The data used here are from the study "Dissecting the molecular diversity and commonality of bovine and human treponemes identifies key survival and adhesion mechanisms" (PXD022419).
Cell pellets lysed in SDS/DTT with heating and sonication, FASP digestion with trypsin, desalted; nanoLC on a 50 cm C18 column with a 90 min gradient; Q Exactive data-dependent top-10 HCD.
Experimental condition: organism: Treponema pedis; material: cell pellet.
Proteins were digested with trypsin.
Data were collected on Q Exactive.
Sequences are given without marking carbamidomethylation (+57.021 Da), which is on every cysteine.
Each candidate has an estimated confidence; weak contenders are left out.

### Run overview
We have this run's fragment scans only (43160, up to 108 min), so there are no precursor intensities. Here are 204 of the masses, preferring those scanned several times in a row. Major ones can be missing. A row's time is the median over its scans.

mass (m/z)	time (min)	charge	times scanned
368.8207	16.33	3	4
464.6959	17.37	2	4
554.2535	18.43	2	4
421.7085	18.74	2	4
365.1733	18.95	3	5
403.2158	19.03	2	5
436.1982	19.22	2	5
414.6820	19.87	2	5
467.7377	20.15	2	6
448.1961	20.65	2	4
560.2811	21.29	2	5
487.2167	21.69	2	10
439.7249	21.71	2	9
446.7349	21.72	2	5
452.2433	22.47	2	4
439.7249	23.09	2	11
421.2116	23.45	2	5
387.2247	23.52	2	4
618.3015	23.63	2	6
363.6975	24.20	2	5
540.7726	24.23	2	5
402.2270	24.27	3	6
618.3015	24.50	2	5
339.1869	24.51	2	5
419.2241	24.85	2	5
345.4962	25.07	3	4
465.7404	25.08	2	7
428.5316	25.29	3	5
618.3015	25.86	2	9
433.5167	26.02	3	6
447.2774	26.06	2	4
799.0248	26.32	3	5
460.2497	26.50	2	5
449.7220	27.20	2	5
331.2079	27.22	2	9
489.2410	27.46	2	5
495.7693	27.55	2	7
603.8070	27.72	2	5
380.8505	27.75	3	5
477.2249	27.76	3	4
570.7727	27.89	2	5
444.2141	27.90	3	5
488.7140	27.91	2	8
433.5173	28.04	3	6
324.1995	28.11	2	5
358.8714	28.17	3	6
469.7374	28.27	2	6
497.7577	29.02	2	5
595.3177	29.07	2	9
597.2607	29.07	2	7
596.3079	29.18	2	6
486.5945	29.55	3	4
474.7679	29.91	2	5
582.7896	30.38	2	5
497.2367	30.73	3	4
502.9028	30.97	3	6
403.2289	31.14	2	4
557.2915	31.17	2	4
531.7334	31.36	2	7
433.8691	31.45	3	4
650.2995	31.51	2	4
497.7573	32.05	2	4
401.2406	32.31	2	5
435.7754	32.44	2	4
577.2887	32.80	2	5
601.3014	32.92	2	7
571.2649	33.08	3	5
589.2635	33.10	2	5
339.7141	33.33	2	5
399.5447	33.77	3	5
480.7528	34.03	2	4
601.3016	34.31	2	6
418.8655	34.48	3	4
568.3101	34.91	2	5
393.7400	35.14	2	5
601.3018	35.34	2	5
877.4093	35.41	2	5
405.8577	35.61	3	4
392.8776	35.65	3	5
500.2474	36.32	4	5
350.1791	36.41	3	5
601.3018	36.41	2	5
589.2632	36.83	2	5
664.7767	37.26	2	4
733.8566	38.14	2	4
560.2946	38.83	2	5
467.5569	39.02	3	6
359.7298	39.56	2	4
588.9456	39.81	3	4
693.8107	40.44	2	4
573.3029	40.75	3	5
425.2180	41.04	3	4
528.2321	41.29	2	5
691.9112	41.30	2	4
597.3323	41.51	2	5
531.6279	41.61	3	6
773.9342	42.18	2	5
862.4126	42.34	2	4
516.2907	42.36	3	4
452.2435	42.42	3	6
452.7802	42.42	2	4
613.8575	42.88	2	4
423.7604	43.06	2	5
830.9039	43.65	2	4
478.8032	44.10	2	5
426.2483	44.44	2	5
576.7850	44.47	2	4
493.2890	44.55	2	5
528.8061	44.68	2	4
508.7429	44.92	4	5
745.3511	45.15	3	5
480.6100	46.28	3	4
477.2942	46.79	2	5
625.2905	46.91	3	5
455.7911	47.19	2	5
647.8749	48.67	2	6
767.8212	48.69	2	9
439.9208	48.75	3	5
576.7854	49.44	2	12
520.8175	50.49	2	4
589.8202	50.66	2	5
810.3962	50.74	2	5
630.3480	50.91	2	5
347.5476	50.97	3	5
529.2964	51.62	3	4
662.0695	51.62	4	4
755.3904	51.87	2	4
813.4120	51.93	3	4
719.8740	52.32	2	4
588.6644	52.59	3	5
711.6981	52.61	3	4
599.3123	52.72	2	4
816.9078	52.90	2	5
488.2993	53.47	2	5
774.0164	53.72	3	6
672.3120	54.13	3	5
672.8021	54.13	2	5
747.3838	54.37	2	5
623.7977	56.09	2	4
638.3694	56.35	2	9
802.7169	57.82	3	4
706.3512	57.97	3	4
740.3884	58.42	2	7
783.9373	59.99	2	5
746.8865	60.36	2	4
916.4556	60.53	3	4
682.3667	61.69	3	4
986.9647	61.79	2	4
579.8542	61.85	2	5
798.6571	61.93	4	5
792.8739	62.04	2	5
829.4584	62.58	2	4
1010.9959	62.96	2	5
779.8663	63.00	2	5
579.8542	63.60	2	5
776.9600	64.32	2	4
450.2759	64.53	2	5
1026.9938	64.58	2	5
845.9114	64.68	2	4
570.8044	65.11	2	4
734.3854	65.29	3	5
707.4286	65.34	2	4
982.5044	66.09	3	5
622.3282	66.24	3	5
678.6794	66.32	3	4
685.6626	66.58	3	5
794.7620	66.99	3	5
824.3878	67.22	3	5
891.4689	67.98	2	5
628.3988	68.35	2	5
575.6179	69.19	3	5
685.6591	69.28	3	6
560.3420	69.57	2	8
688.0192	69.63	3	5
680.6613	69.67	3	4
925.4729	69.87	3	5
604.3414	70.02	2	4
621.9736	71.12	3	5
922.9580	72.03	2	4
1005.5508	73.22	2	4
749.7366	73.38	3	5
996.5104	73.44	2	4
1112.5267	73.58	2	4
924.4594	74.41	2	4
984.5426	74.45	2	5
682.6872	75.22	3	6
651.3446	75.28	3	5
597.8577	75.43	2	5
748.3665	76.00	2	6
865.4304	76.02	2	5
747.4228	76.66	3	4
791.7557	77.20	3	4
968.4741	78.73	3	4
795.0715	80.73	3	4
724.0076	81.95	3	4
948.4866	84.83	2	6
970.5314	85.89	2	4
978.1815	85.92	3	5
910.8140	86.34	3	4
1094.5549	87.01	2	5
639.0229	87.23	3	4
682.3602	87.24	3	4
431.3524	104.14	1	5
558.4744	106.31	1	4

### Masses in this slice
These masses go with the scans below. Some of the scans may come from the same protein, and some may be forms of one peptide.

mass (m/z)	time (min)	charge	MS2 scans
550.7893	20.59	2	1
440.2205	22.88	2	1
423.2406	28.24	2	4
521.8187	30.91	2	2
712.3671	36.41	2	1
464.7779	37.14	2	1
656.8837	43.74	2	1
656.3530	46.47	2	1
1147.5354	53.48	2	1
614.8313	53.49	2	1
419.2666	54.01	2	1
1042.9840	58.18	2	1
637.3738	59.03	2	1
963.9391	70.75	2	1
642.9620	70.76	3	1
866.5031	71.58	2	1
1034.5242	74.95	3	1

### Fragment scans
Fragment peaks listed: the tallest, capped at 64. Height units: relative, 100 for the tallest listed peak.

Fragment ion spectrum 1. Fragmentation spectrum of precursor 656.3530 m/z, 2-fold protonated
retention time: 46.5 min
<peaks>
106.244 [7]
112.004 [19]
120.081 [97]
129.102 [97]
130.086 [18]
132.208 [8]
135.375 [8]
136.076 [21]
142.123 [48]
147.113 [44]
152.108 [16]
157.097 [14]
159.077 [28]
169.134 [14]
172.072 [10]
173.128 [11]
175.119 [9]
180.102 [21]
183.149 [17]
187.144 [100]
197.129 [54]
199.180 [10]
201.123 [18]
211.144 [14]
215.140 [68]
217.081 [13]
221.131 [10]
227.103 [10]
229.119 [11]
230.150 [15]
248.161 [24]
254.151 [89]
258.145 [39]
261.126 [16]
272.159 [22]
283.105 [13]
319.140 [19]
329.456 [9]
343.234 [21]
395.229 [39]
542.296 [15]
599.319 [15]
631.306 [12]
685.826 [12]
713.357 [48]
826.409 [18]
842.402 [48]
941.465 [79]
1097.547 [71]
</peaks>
Peak identities: y1 at 147.113, y2 at 248.161, y3 at 395.229, y4 at 542.296, y5 at 599.319, y6 at 713.357, y7 at 842.402, y8 at 941.465, y10 at 1097.547, b2 at 215.140, b3 at 272.159, y1-H2O at 129.102, y1-NH3 at 130.086, y2-H2O at 230.150, b2-H2O at 197.129, b3-H2O at 254.151, a2 at 187.144, int GV at 157.097, int TG at 159.077, int NG at 172.072, int VE-CO at 201.123, int VE at 229.119, int TGV at 258.145, int NGF at 319.140, imm F at 120.081
Candidates, best first:
#1 ITGVVENGFFTK, very strong
Source protein: Ribose-5-phosphate isomerase A (rpiA, S6A8V6, Treponema pedis)

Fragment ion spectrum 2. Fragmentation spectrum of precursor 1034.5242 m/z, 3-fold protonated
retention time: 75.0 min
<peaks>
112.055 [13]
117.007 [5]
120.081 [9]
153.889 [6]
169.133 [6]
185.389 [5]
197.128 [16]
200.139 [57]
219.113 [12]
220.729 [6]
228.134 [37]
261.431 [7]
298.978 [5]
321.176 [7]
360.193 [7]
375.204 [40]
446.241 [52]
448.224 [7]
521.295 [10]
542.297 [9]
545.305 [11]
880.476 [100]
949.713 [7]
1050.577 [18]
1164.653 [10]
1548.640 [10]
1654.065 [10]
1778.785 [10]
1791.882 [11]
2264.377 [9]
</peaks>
Peak identities: y3 at 321.176, y5 at 521.295, y8 at 880.476, y10 at 1050.577, b2 at 228.134, b3 at 375.204, b4 at 446.241, b5 at 545.305, y16-NH3 at 1791.882, a2 at 200.139, int VP-CO at 169.133, int VP at 197.128, int FA at 219.113, int PVY at 360.193, imm F at 120.081
Candidates, best first:
#1 NIFAVPTSFQTSIECENLGIPVYSLSSK, strong
Source protein: Ribose-5-phosphate isomerase A (rpiA, S6A8V6, Treponema pedis)

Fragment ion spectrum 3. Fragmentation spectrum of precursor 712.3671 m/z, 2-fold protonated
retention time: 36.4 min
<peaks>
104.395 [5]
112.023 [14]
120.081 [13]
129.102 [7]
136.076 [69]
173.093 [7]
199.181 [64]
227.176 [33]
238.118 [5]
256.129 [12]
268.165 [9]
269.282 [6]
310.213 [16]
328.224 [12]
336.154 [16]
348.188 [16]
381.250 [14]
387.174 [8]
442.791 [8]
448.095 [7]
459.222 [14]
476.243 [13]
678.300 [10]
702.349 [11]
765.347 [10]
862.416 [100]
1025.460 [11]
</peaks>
Peak identities: y3 at 348.188, y4 at 476.243, y7 at 765.347, y8 at 862.416, y9 at 1025.460, b2 at 227.176, b3 at 328.224, y1-H2O at 129.102, y4-NH3 at 459.222, b3-H2O at 310.213, b4-H2O at 381.250, a2 at 199.181, int TA at 173.093, int PSA-H2O at 238.118, int PSA at 256.129, int TAY at 336.154, imm Y at 136.076
Candidates, best first:
#1 LITAYPSAMQNSK, very strong
Source protein: Uncharacterized protein (TPE_1948, S5ZP78, Treponema pedis)

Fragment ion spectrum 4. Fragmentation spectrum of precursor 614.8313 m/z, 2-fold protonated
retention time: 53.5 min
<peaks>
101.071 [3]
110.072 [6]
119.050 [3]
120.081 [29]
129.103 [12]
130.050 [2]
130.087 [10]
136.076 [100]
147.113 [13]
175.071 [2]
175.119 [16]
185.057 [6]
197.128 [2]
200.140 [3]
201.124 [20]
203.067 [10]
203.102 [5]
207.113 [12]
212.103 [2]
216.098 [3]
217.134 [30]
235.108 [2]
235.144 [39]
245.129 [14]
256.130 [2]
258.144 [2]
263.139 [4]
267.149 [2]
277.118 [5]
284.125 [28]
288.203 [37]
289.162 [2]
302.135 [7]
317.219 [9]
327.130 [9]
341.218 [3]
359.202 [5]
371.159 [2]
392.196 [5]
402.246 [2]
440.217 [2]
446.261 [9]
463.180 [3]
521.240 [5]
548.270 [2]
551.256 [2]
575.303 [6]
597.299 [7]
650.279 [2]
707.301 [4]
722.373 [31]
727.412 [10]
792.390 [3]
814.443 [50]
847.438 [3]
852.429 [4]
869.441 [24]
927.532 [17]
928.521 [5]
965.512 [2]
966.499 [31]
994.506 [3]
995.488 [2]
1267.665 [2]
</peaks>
Peak identities: y1 at 175.119, y2 at 288.203, y6 at 727.412, y7 at 814.443, y8 at 927.532, b2 at 203.067, b3 at 302.135, y5-NH3 at 597.299, b2-H2O at 185.057, b3-H2O at 284.125, a2 at 175.071, int PND at 327.130, int LPND at 440.217
Candidates, best first:
#1 DSVLSLPNDLR, very strong
Source protein: Uncharacterized protein (TPE_1948, S5ZP78, Treponema pedis)

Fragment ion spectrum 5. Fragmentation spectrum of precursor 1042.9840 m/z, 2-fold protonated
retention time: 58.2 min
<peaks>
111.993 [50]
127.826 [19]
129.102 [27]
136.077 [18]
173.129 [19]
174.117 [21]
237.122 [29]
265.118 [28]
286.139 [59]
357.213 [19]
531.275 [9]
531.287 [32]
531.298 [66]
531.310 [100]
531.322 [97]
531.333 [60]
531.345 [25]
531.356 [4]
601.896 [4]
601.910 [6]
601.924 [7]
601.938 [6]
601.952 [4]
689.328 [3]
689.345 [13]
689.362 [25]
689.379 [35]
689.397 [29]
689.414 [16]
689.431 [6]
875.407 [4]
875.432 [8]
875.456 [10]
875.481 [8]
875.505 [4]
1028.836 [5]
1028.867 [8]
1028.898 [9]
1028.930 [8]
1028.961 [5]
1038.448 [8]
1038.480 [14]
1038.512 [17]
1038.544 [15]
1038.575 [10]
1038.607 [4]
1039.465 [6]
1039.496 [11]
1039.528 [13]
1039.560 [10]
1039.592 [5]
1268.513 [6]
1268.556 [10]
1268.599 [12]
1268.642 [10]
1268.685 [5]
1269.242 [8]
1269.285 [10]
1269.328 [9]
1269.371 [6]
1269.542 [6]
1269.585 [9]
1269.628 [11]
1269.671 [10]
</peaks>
Peak identities: y5 at 531.310, y7 at 689.379, y8 at 875.456, y9 at 1038.512, y11 at 1268.599, b3 at 286.139, y1-H2O at 129.102, imm Y at 136.077
Candidates, best first:
#1 LGDSTDDLTEYWGTPSSIK, strong
Source protein: Uncharacterized protein (TPE_1948, S5ZP78, Treponema pedis)

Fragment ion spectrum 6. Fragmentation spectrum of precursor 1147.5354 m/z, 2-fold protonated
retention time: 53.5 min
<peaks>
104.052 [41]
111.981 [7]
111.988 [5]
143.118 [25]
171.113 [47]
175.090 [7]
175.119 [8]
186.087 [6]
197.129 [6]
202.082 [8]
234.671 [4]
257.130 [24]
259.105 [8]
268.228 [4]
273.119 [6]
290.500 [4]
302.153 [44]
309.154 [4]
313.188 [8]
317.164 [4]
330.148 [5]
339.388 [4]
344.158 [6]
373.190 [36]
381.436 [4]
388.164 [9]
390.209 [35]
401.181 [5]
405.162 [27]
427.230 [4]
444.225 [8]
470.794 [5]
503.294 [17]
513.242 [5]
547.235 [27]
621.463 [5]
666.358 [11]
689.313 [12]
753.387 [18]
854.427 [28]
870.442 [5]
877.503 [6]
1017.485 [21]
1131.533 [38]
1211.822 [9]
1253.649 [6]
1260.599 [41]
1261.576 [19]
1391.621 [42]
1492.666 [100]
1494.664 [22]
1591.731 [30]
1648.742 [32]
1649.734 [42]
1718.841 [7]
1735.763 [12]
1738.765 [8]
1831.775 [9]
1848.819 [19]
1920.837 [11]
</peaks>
Peak identities: no ion series assigned
Candidates, best first: no reliable match

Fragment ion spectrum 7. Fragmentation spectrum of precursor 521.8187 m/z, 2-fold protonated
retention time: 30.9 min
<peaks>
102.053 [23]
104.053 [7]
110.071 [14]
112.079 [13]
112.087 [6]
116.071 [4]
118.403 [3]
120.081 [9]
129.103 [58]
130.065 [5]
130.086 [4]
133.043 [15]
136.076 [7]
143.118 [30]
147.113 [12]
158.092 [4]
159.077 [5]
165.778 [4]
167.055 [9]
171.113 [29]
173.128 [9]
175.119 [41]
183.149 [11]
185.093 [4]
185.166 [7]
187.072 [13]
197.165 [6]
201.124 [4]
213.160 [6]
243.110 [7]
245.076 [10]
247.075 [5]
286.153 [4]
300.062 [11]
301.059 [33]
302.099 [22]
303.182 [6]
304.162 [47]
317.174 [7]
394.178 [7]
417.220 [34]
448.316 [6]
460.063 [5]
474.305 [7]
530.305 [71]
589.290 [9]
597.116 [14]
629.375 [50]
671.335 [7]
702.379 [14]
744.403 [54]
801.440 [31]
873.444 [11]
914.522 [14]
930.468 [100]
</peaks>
Peak identities: y1 at 175.119, y2 at 304.162, y5 at 589.290, y6 at 702.379, y7 at 801.440, y8 at 914.522, y1-NH3 at 158.092, y2-H2O at 286.153, imm E at 102.053, imm R-NH3 at 112.087
Candidates, best first:
#1 KLVIVADER, very strong
Source protein: Ribose-5-phosphate isomerase A (rpiA, S6A8V6, Treponema pedis)
Probable co-eluting peptide: LGEDVINQR (2+, m/z 522.28): b2 at 171.113, y3 at 417.220, y4 at 530.305, y5 at 629.375, y6 at 744.403, y7 at 873.444, y8 at 930.468

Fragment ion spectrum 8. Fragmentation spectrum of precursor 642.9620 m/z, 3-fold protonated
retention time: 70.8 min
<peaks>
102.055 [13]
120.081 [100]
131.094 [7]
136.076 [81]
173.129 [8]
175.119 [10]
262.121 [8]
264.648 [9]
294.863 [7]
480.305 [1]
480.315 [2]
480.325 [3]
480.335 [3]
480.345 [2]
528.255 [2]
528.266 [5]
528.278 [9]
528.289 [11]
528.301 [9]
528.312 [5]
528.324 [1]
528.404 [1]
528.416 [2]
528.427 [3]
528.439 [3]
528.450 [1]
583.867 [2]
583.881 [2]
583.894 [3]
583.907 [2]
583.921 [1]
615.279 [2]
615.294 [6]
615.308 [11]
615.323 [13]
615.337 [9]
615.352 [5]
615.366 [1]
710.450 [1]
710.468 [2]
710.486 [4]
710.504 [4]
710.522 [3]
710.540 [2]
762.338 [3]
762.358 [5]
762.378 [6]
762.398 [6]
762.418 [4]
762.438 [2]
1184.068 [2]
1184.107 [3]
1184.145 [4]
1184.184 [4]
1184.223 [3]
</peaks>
Peak identities: y1 at 175.119, y4 at 528.289, y4^2 at 264.648, y5 at 615.323, y6 at 762.398, b2 at 262.121, imm E at 102.055, imm F at 120.081, imm Y at 136.076
Candidates, best first:
#1 NFESFFTEYFSPQQR, strong
Source protein: Uncharacterized protein (TPE_1948, S5ZP78, Treponema pedis)

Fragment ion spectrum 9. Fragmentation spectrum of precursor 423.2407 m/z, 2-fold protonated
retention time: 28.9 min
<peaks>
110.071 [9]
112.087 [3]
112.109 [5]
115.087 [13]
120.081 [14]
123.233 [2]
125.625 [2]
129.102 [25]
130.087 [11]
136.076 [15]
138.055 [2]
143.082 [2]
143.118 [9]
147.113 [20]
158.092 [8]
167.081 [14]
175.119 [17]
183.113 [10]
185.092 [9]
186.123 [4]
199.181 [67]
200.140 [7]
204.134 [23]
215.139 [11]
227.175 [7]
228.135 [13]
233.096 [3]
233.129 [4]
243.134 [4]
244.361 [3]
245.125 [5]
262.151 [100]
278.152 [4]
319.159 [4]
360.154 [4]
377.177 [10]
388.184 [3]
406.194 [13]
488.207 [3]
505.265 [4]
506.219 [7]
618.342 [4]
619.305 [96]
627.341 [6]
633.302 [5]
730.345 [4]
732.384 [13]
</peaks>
Peak identities: y1 at 175.119, y2 at 262.151, y3 at 377.177, y4 at 506.219, y5 at 619.305, y6 at 732.384, b2 at 227.175, y1-NH3 at 158.092, y2-NH3 at 245.125, y3-NH3 at 360.154, y4-H2O at 488.207, a2 at 199.181, int IE-CO at 215.139, int IE at 243.134, imm R-NH3 at 112.087
Candidates, best first:
#1 LIIEDSR, very strong
Source protein: Uncharacterized protein (TPE_1948, S5ZP78, Treponema pedis)

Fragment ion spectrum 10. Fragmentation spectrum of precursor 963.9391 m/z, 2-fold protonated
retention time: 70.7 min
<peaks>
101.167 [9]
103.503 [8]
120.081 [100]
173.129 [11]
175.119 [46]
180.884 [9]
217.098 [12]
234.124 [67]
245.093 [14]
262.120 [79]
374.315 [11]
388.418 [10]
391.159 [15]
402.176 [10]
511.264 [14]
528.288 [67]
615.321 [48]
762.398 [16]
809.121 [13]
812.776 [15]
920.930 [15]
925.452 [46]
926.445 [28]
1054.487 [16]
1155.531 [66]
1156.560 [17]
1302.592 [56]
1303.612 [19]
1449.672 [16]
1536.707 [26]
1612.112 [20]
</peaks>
Same neutral mass as scan 8, at another charge and at about the same time. Shared peaks include that scan's b2, y1, y4, y5 and y6.
Peak identities: y1 at 175.119, y4 at 528.288, y5 at 615.321, y6 at 762.398, y7 at 925.452, y8 at 1054.487, y9 at 1155.531, y10 at 1302.592, y11 at 1449.672, y12 at 1536.707, b2 at 262.120, b3 at 391.159, y4-NH3 at 511.264, b2-NH3 at 245.093, a2 at 234.124, imm F at 120.081
Candidates, best first:
#1 NFESFFTEYFSPQQR, very strong
Source protein: Uncharacterized protein (TPE_1948, S5ZP78, Treponema pedis)

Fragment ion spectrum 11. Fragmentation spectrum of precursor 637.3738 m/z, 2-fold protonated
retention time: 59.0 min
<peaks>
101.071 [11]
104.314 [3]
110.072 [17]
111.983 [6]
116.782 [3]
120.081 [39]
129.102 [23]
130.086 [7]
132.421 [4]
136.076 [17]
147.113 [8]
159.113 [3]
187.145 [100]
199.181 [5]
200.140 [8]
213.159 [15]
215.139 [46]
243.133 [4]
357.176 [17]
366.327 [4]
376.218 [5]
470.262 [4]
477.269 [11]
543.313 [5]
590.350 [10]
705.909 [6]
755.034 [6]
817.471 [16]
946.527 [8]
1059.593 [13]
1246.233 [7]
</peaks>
Peak identities: y1 at 147.113, y4 at 376.218, y5 at 477.269, y6 at 590.350, y8 at 817.471, y9 at 946.527, y10 at 1059.593, b2 at 215.139, y1-H2O at 129.102, y1-NH3 at 130.086, y2-H2O at 200.140, a2 at 187.145, int LE at 243.133, int LEN at 357.176, int ILEN at 470.262
Candidates, best first:
#1 TILENILTSAAK, very strong
Source protein: Uncharacterized protein (TPE_1948, S5ZP78, Treponema pedis)

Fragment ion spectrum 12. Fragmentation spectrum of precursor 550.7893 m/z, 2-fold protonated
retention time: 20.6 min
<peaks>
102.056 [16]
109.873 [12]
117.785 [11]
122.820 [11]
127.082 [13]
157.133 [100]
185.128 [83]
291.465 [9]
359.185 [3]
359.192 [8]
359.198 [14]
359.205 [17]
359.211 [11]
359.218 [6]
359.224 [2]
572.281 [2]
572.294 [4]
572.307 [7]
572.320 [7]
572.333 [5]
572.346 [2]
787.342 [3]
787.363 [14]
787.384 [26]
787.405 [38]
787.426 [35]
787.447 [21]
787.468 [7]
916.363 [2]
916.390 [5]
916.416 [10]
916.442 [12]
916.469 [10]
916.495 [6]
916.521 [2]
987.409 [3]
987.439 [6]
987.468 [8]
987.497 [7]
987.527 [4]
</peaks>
Peak identities: y3 at 359.205, y5 at 572.320, y7 at 787.405, y8 at 916.442, y9 at 987.497, b2 at 185.128, a2 at 157.133, imm E at 102.056
Candidates, best first:
#1 LAESQNVSPR, very strong
Source protein: Uncharacterized protein (TPE_1948, S5ZP78, Treponema pedis)

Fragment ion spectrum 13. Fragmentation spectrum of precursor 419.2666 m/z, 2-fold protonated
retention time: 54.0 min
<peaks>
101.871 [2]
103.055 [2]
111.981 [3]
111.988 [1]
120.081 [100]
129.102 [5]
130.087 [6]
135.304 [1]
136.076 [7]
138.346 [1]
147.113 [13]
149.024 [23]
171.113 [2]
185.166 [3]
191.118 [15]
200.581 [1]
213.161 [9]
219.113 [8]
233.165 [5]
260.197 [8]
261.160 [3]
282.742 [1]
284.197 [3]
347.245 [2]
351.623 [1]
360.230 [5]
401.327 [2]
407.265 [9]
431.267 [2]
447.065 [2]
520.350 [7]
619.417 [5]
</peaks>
Peak identities: y1 at 147.113, y2 at 260.197, y3 at 407.265, y4 at 520.350, y5 at 619.417, b2 at 219.113, b4 at 431.267, y1-H2O at 129.102, y1-NH3 at 130.087, a2 at 191.118, int AV at 171.113, int VI-CO at 185.166, int VI at 213.161, int IF-CO at 233.165, int IF at 261.160, int AVI at 284.197, int VIF at 360.230, imm F at 120.081
Candidates, best first:
#1 FAVIFLK, very strong
Source protein: Uncharacterized protein (TPE_1948, S5ZP78, Treponema pedis)

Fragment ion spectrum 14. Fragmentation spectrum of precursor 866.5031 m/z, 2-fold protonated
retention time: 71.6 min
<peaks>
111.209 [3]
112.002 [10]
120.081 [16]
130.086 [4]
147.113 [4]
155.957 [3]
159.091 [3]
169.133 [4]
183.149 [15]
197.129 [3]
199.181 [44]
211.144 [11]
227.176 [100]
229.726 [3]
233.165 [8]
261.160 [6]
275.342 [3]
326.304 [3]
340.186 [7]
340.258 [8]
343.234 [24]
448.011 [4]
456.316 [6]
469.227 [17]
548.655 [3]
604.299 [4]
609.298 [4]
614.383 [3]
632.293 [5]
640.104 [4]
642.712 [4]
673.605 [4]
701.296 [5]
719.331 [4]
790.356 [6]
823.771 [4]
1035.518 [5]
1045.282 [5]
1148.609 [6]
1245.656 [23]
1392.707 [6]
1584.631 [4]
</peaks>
Peak identities: y1 at 147.113, y3 at 343.234, y4 at 456.316, y6 at 614.383, y9 at 1035.518, y10 at 1148.609, y11 at 1245.656, b2 at 227.176, b3 at 340.258, y1-NH3 at 130.086, a2 at 199.181, int PV-CO at 169.133, int PL-CO at 183.149, int PV at 197.129, int PL at 211.144, int IF-CO at 233.165, int IF at 261.160, int PLE at 340.186, int PLEE at 469.227, int PLEEY at 632.293, imm F at 120.081
Candidates, best first:
#1 ILIFPLEEYSALPVK, very strong
Source protein: Uncharacterized protein (TPE_1948, S5ZP78, Treponema pedis)

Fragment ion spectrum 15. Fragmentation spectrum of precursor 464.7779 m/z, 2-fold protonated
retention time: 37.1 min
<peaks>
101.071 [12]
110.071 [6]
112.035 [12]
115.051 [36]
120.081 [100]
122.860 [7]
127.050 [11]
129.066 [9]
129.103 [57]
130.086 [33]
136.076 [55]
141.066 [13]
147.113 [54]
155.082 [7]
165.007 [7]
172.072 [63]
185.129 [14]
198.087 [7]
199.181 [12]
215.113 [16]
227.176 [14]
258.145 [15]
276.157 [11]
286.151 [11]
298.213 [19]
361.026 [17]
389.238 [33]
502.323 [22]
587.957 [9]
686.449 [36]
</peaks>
Peak identities: y1 at 147.113, y2 at 276.157, y3 at 389.238, y4 at 502.323, y6 at 686.449, b2 at 115.051, b3 at 172.072, y1-H2O at 129.103, y1-NH3 at 130.086, y2-H2O at 258.145, int GA-CO at 101.071, int GA at 129.066, int AL at 185.129, int LL-CO at 199.181, int LL at 227.176, int ALL at 298.213
Candidates, best first:
#1 GGGAALLLEK, very strong
Source protein: Ribose-5-phosphate isomerase A (rpiA, S6A8V6, Treponema pedis)

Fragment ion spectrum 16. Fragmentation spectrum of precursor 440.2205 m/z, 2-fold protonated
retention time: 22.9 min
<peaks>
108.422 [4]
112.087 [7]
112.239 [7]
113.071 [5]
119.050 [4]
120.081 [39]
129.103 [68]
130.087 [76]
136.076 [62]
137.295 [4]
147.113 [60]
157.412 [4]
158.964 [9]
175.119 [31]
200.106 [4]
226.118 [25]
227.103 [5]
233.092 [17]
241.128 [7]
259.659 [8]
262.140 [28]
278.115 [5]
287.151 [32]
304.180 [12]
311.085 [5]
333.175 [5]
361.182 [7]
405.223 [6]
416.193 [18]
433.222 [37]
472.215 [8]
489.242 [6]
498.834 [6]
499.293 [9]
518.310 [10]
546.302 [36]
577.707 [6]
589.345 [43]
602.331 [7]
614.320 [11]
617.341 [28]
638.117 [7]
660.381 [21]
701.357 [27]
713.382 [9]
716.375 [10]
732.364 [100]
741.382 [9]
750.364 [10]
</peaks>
Peak identities: y1 at 175.119, y3 at 361.182, y4 at 489.242, y5 at 602.331, y6 at 716.375, b2 at 278.115, y4-NH3 at 472.215, imm R-NH3 at 112.087, imm Y at 136.076
Candidates, best first:
#1 YNLQADR, strong
Source protein: Uncharacterized protein (TPE_1948, S5ZP78, Treponema pedis)

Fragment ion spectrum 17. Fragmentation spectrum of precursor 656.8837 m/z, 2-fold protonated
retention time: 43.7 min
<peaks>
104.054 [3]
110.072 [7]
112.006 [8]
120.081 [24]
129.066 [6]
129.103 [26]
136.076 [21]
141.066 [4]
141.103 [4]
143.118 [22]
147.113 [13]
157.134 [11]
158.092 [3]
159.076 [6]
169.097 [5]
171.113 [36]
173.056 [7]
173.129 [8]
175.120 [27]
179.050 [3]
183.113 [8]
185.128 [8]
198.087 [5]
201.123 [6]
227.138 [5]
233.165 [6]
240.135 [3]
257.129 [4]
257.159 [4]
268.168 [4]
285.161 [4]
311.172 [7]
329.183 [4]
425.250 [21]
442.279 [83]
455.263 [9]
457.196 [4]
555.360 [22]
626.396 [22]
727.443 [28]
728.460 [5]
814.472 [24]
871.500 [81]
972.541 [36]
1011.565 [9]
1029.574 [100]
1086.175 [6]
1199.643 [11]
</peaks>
Peak identities: y1 at 175.120, y4 at 442.279, y5 at 555.360, y6 at 626.396, y7 at 727.443, y8 at 814.472, y10 at 972.541, y11 at 1029.574, b2 at 171.113, b10 at 871.500, y1-NH3 at 158.092, y2-NH3 at 257.159, y4-NH3 at 425.250, y11-H2O at 1011.565, a2 at 143.118, int GT-H2O at 141.066, int PA-CO at 141.103, int AI-CO at 157.134, int GT at 159.076, int PA at 169.097, int AI at 185.128, int PAV at 268.168, int GLGT at 329.183
Candidates, best first:
#1 IGLGTGSTAIPAVR, very strong
Source protein: Ribose-5-phosphate isomerase A (rpiA, S6A8V6, Treponema pedis)

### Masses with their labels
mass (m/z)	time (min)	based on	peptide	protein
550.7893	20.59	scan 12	LAESQNVSPR	Uncharacterized protein (S5ZP78)
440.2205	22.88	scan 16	YNLQADR	Uncharacterized protein (S5ZP78)
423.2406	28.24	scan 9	LIIEDSR	Uncharacterized protein (S5ZP78)
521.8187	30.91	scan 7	KLVIVADER	rpiA
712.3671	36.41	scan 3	LITAYPSAMQNSK	Uncharacterized protein (S5ZP78)
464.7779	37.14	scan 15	GGGAALLLEK	rpiA
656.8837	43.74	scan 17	IGLGTGSTAIPAVR	rpiA
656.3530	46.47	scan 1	ITGVVENGFFTK	rpiA
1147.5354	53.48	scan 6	not assigned	-
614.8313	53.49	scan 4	DSVLSLPNDLR	Uncharacterized protein (S5ZP78)
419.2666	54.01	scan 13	FAVIFLK	Uncharacterized protein (S5ZP78)
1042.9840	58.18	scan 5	LGDSTDDLTEYWGTPSSIK	Uncharacterized protein (S5ZP78)
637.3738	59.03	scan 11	TILENILTSAAK	Uncharacterized protein (S5ZP78)
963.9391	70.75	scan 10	NFESFFTEYFSPQQR	Uncharacterized protein (S5ZP78)
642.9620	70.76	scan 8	NFESFFTEYFSPQQR	Uncharacterized protein (S5ZP78)
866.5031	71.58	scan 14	ILIFPLEEYSALPVK	Uncharacterized protein (S5ZP78)
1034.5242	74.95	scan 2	NIFAVPTSFQTSIECENLGIPVYSLSSK	rpiA

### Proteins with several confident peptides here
- Scans 1, 2, 7, 15 and 17: 5 peptides of Ribose-5-phosphate isomerase A (rpiA, S6A8V6, Treponema pedis). These scans cover residues 34-47, 60-87, 112-121, 129-137 and 215-226 of its 243 residues.
- Scans 3, 4, 5, 8, 9, 10, 11, 12, 13, 14 and 16: 10 peptides of Uncharacterized protein (TPE_1948, S5ZP78, Treponema pedis). These scans cover residues 88-94, 120-129, 177-190, 218-232, 309-321, 436-447, 490-504, 508-526 and 561-571 of its 619 residues.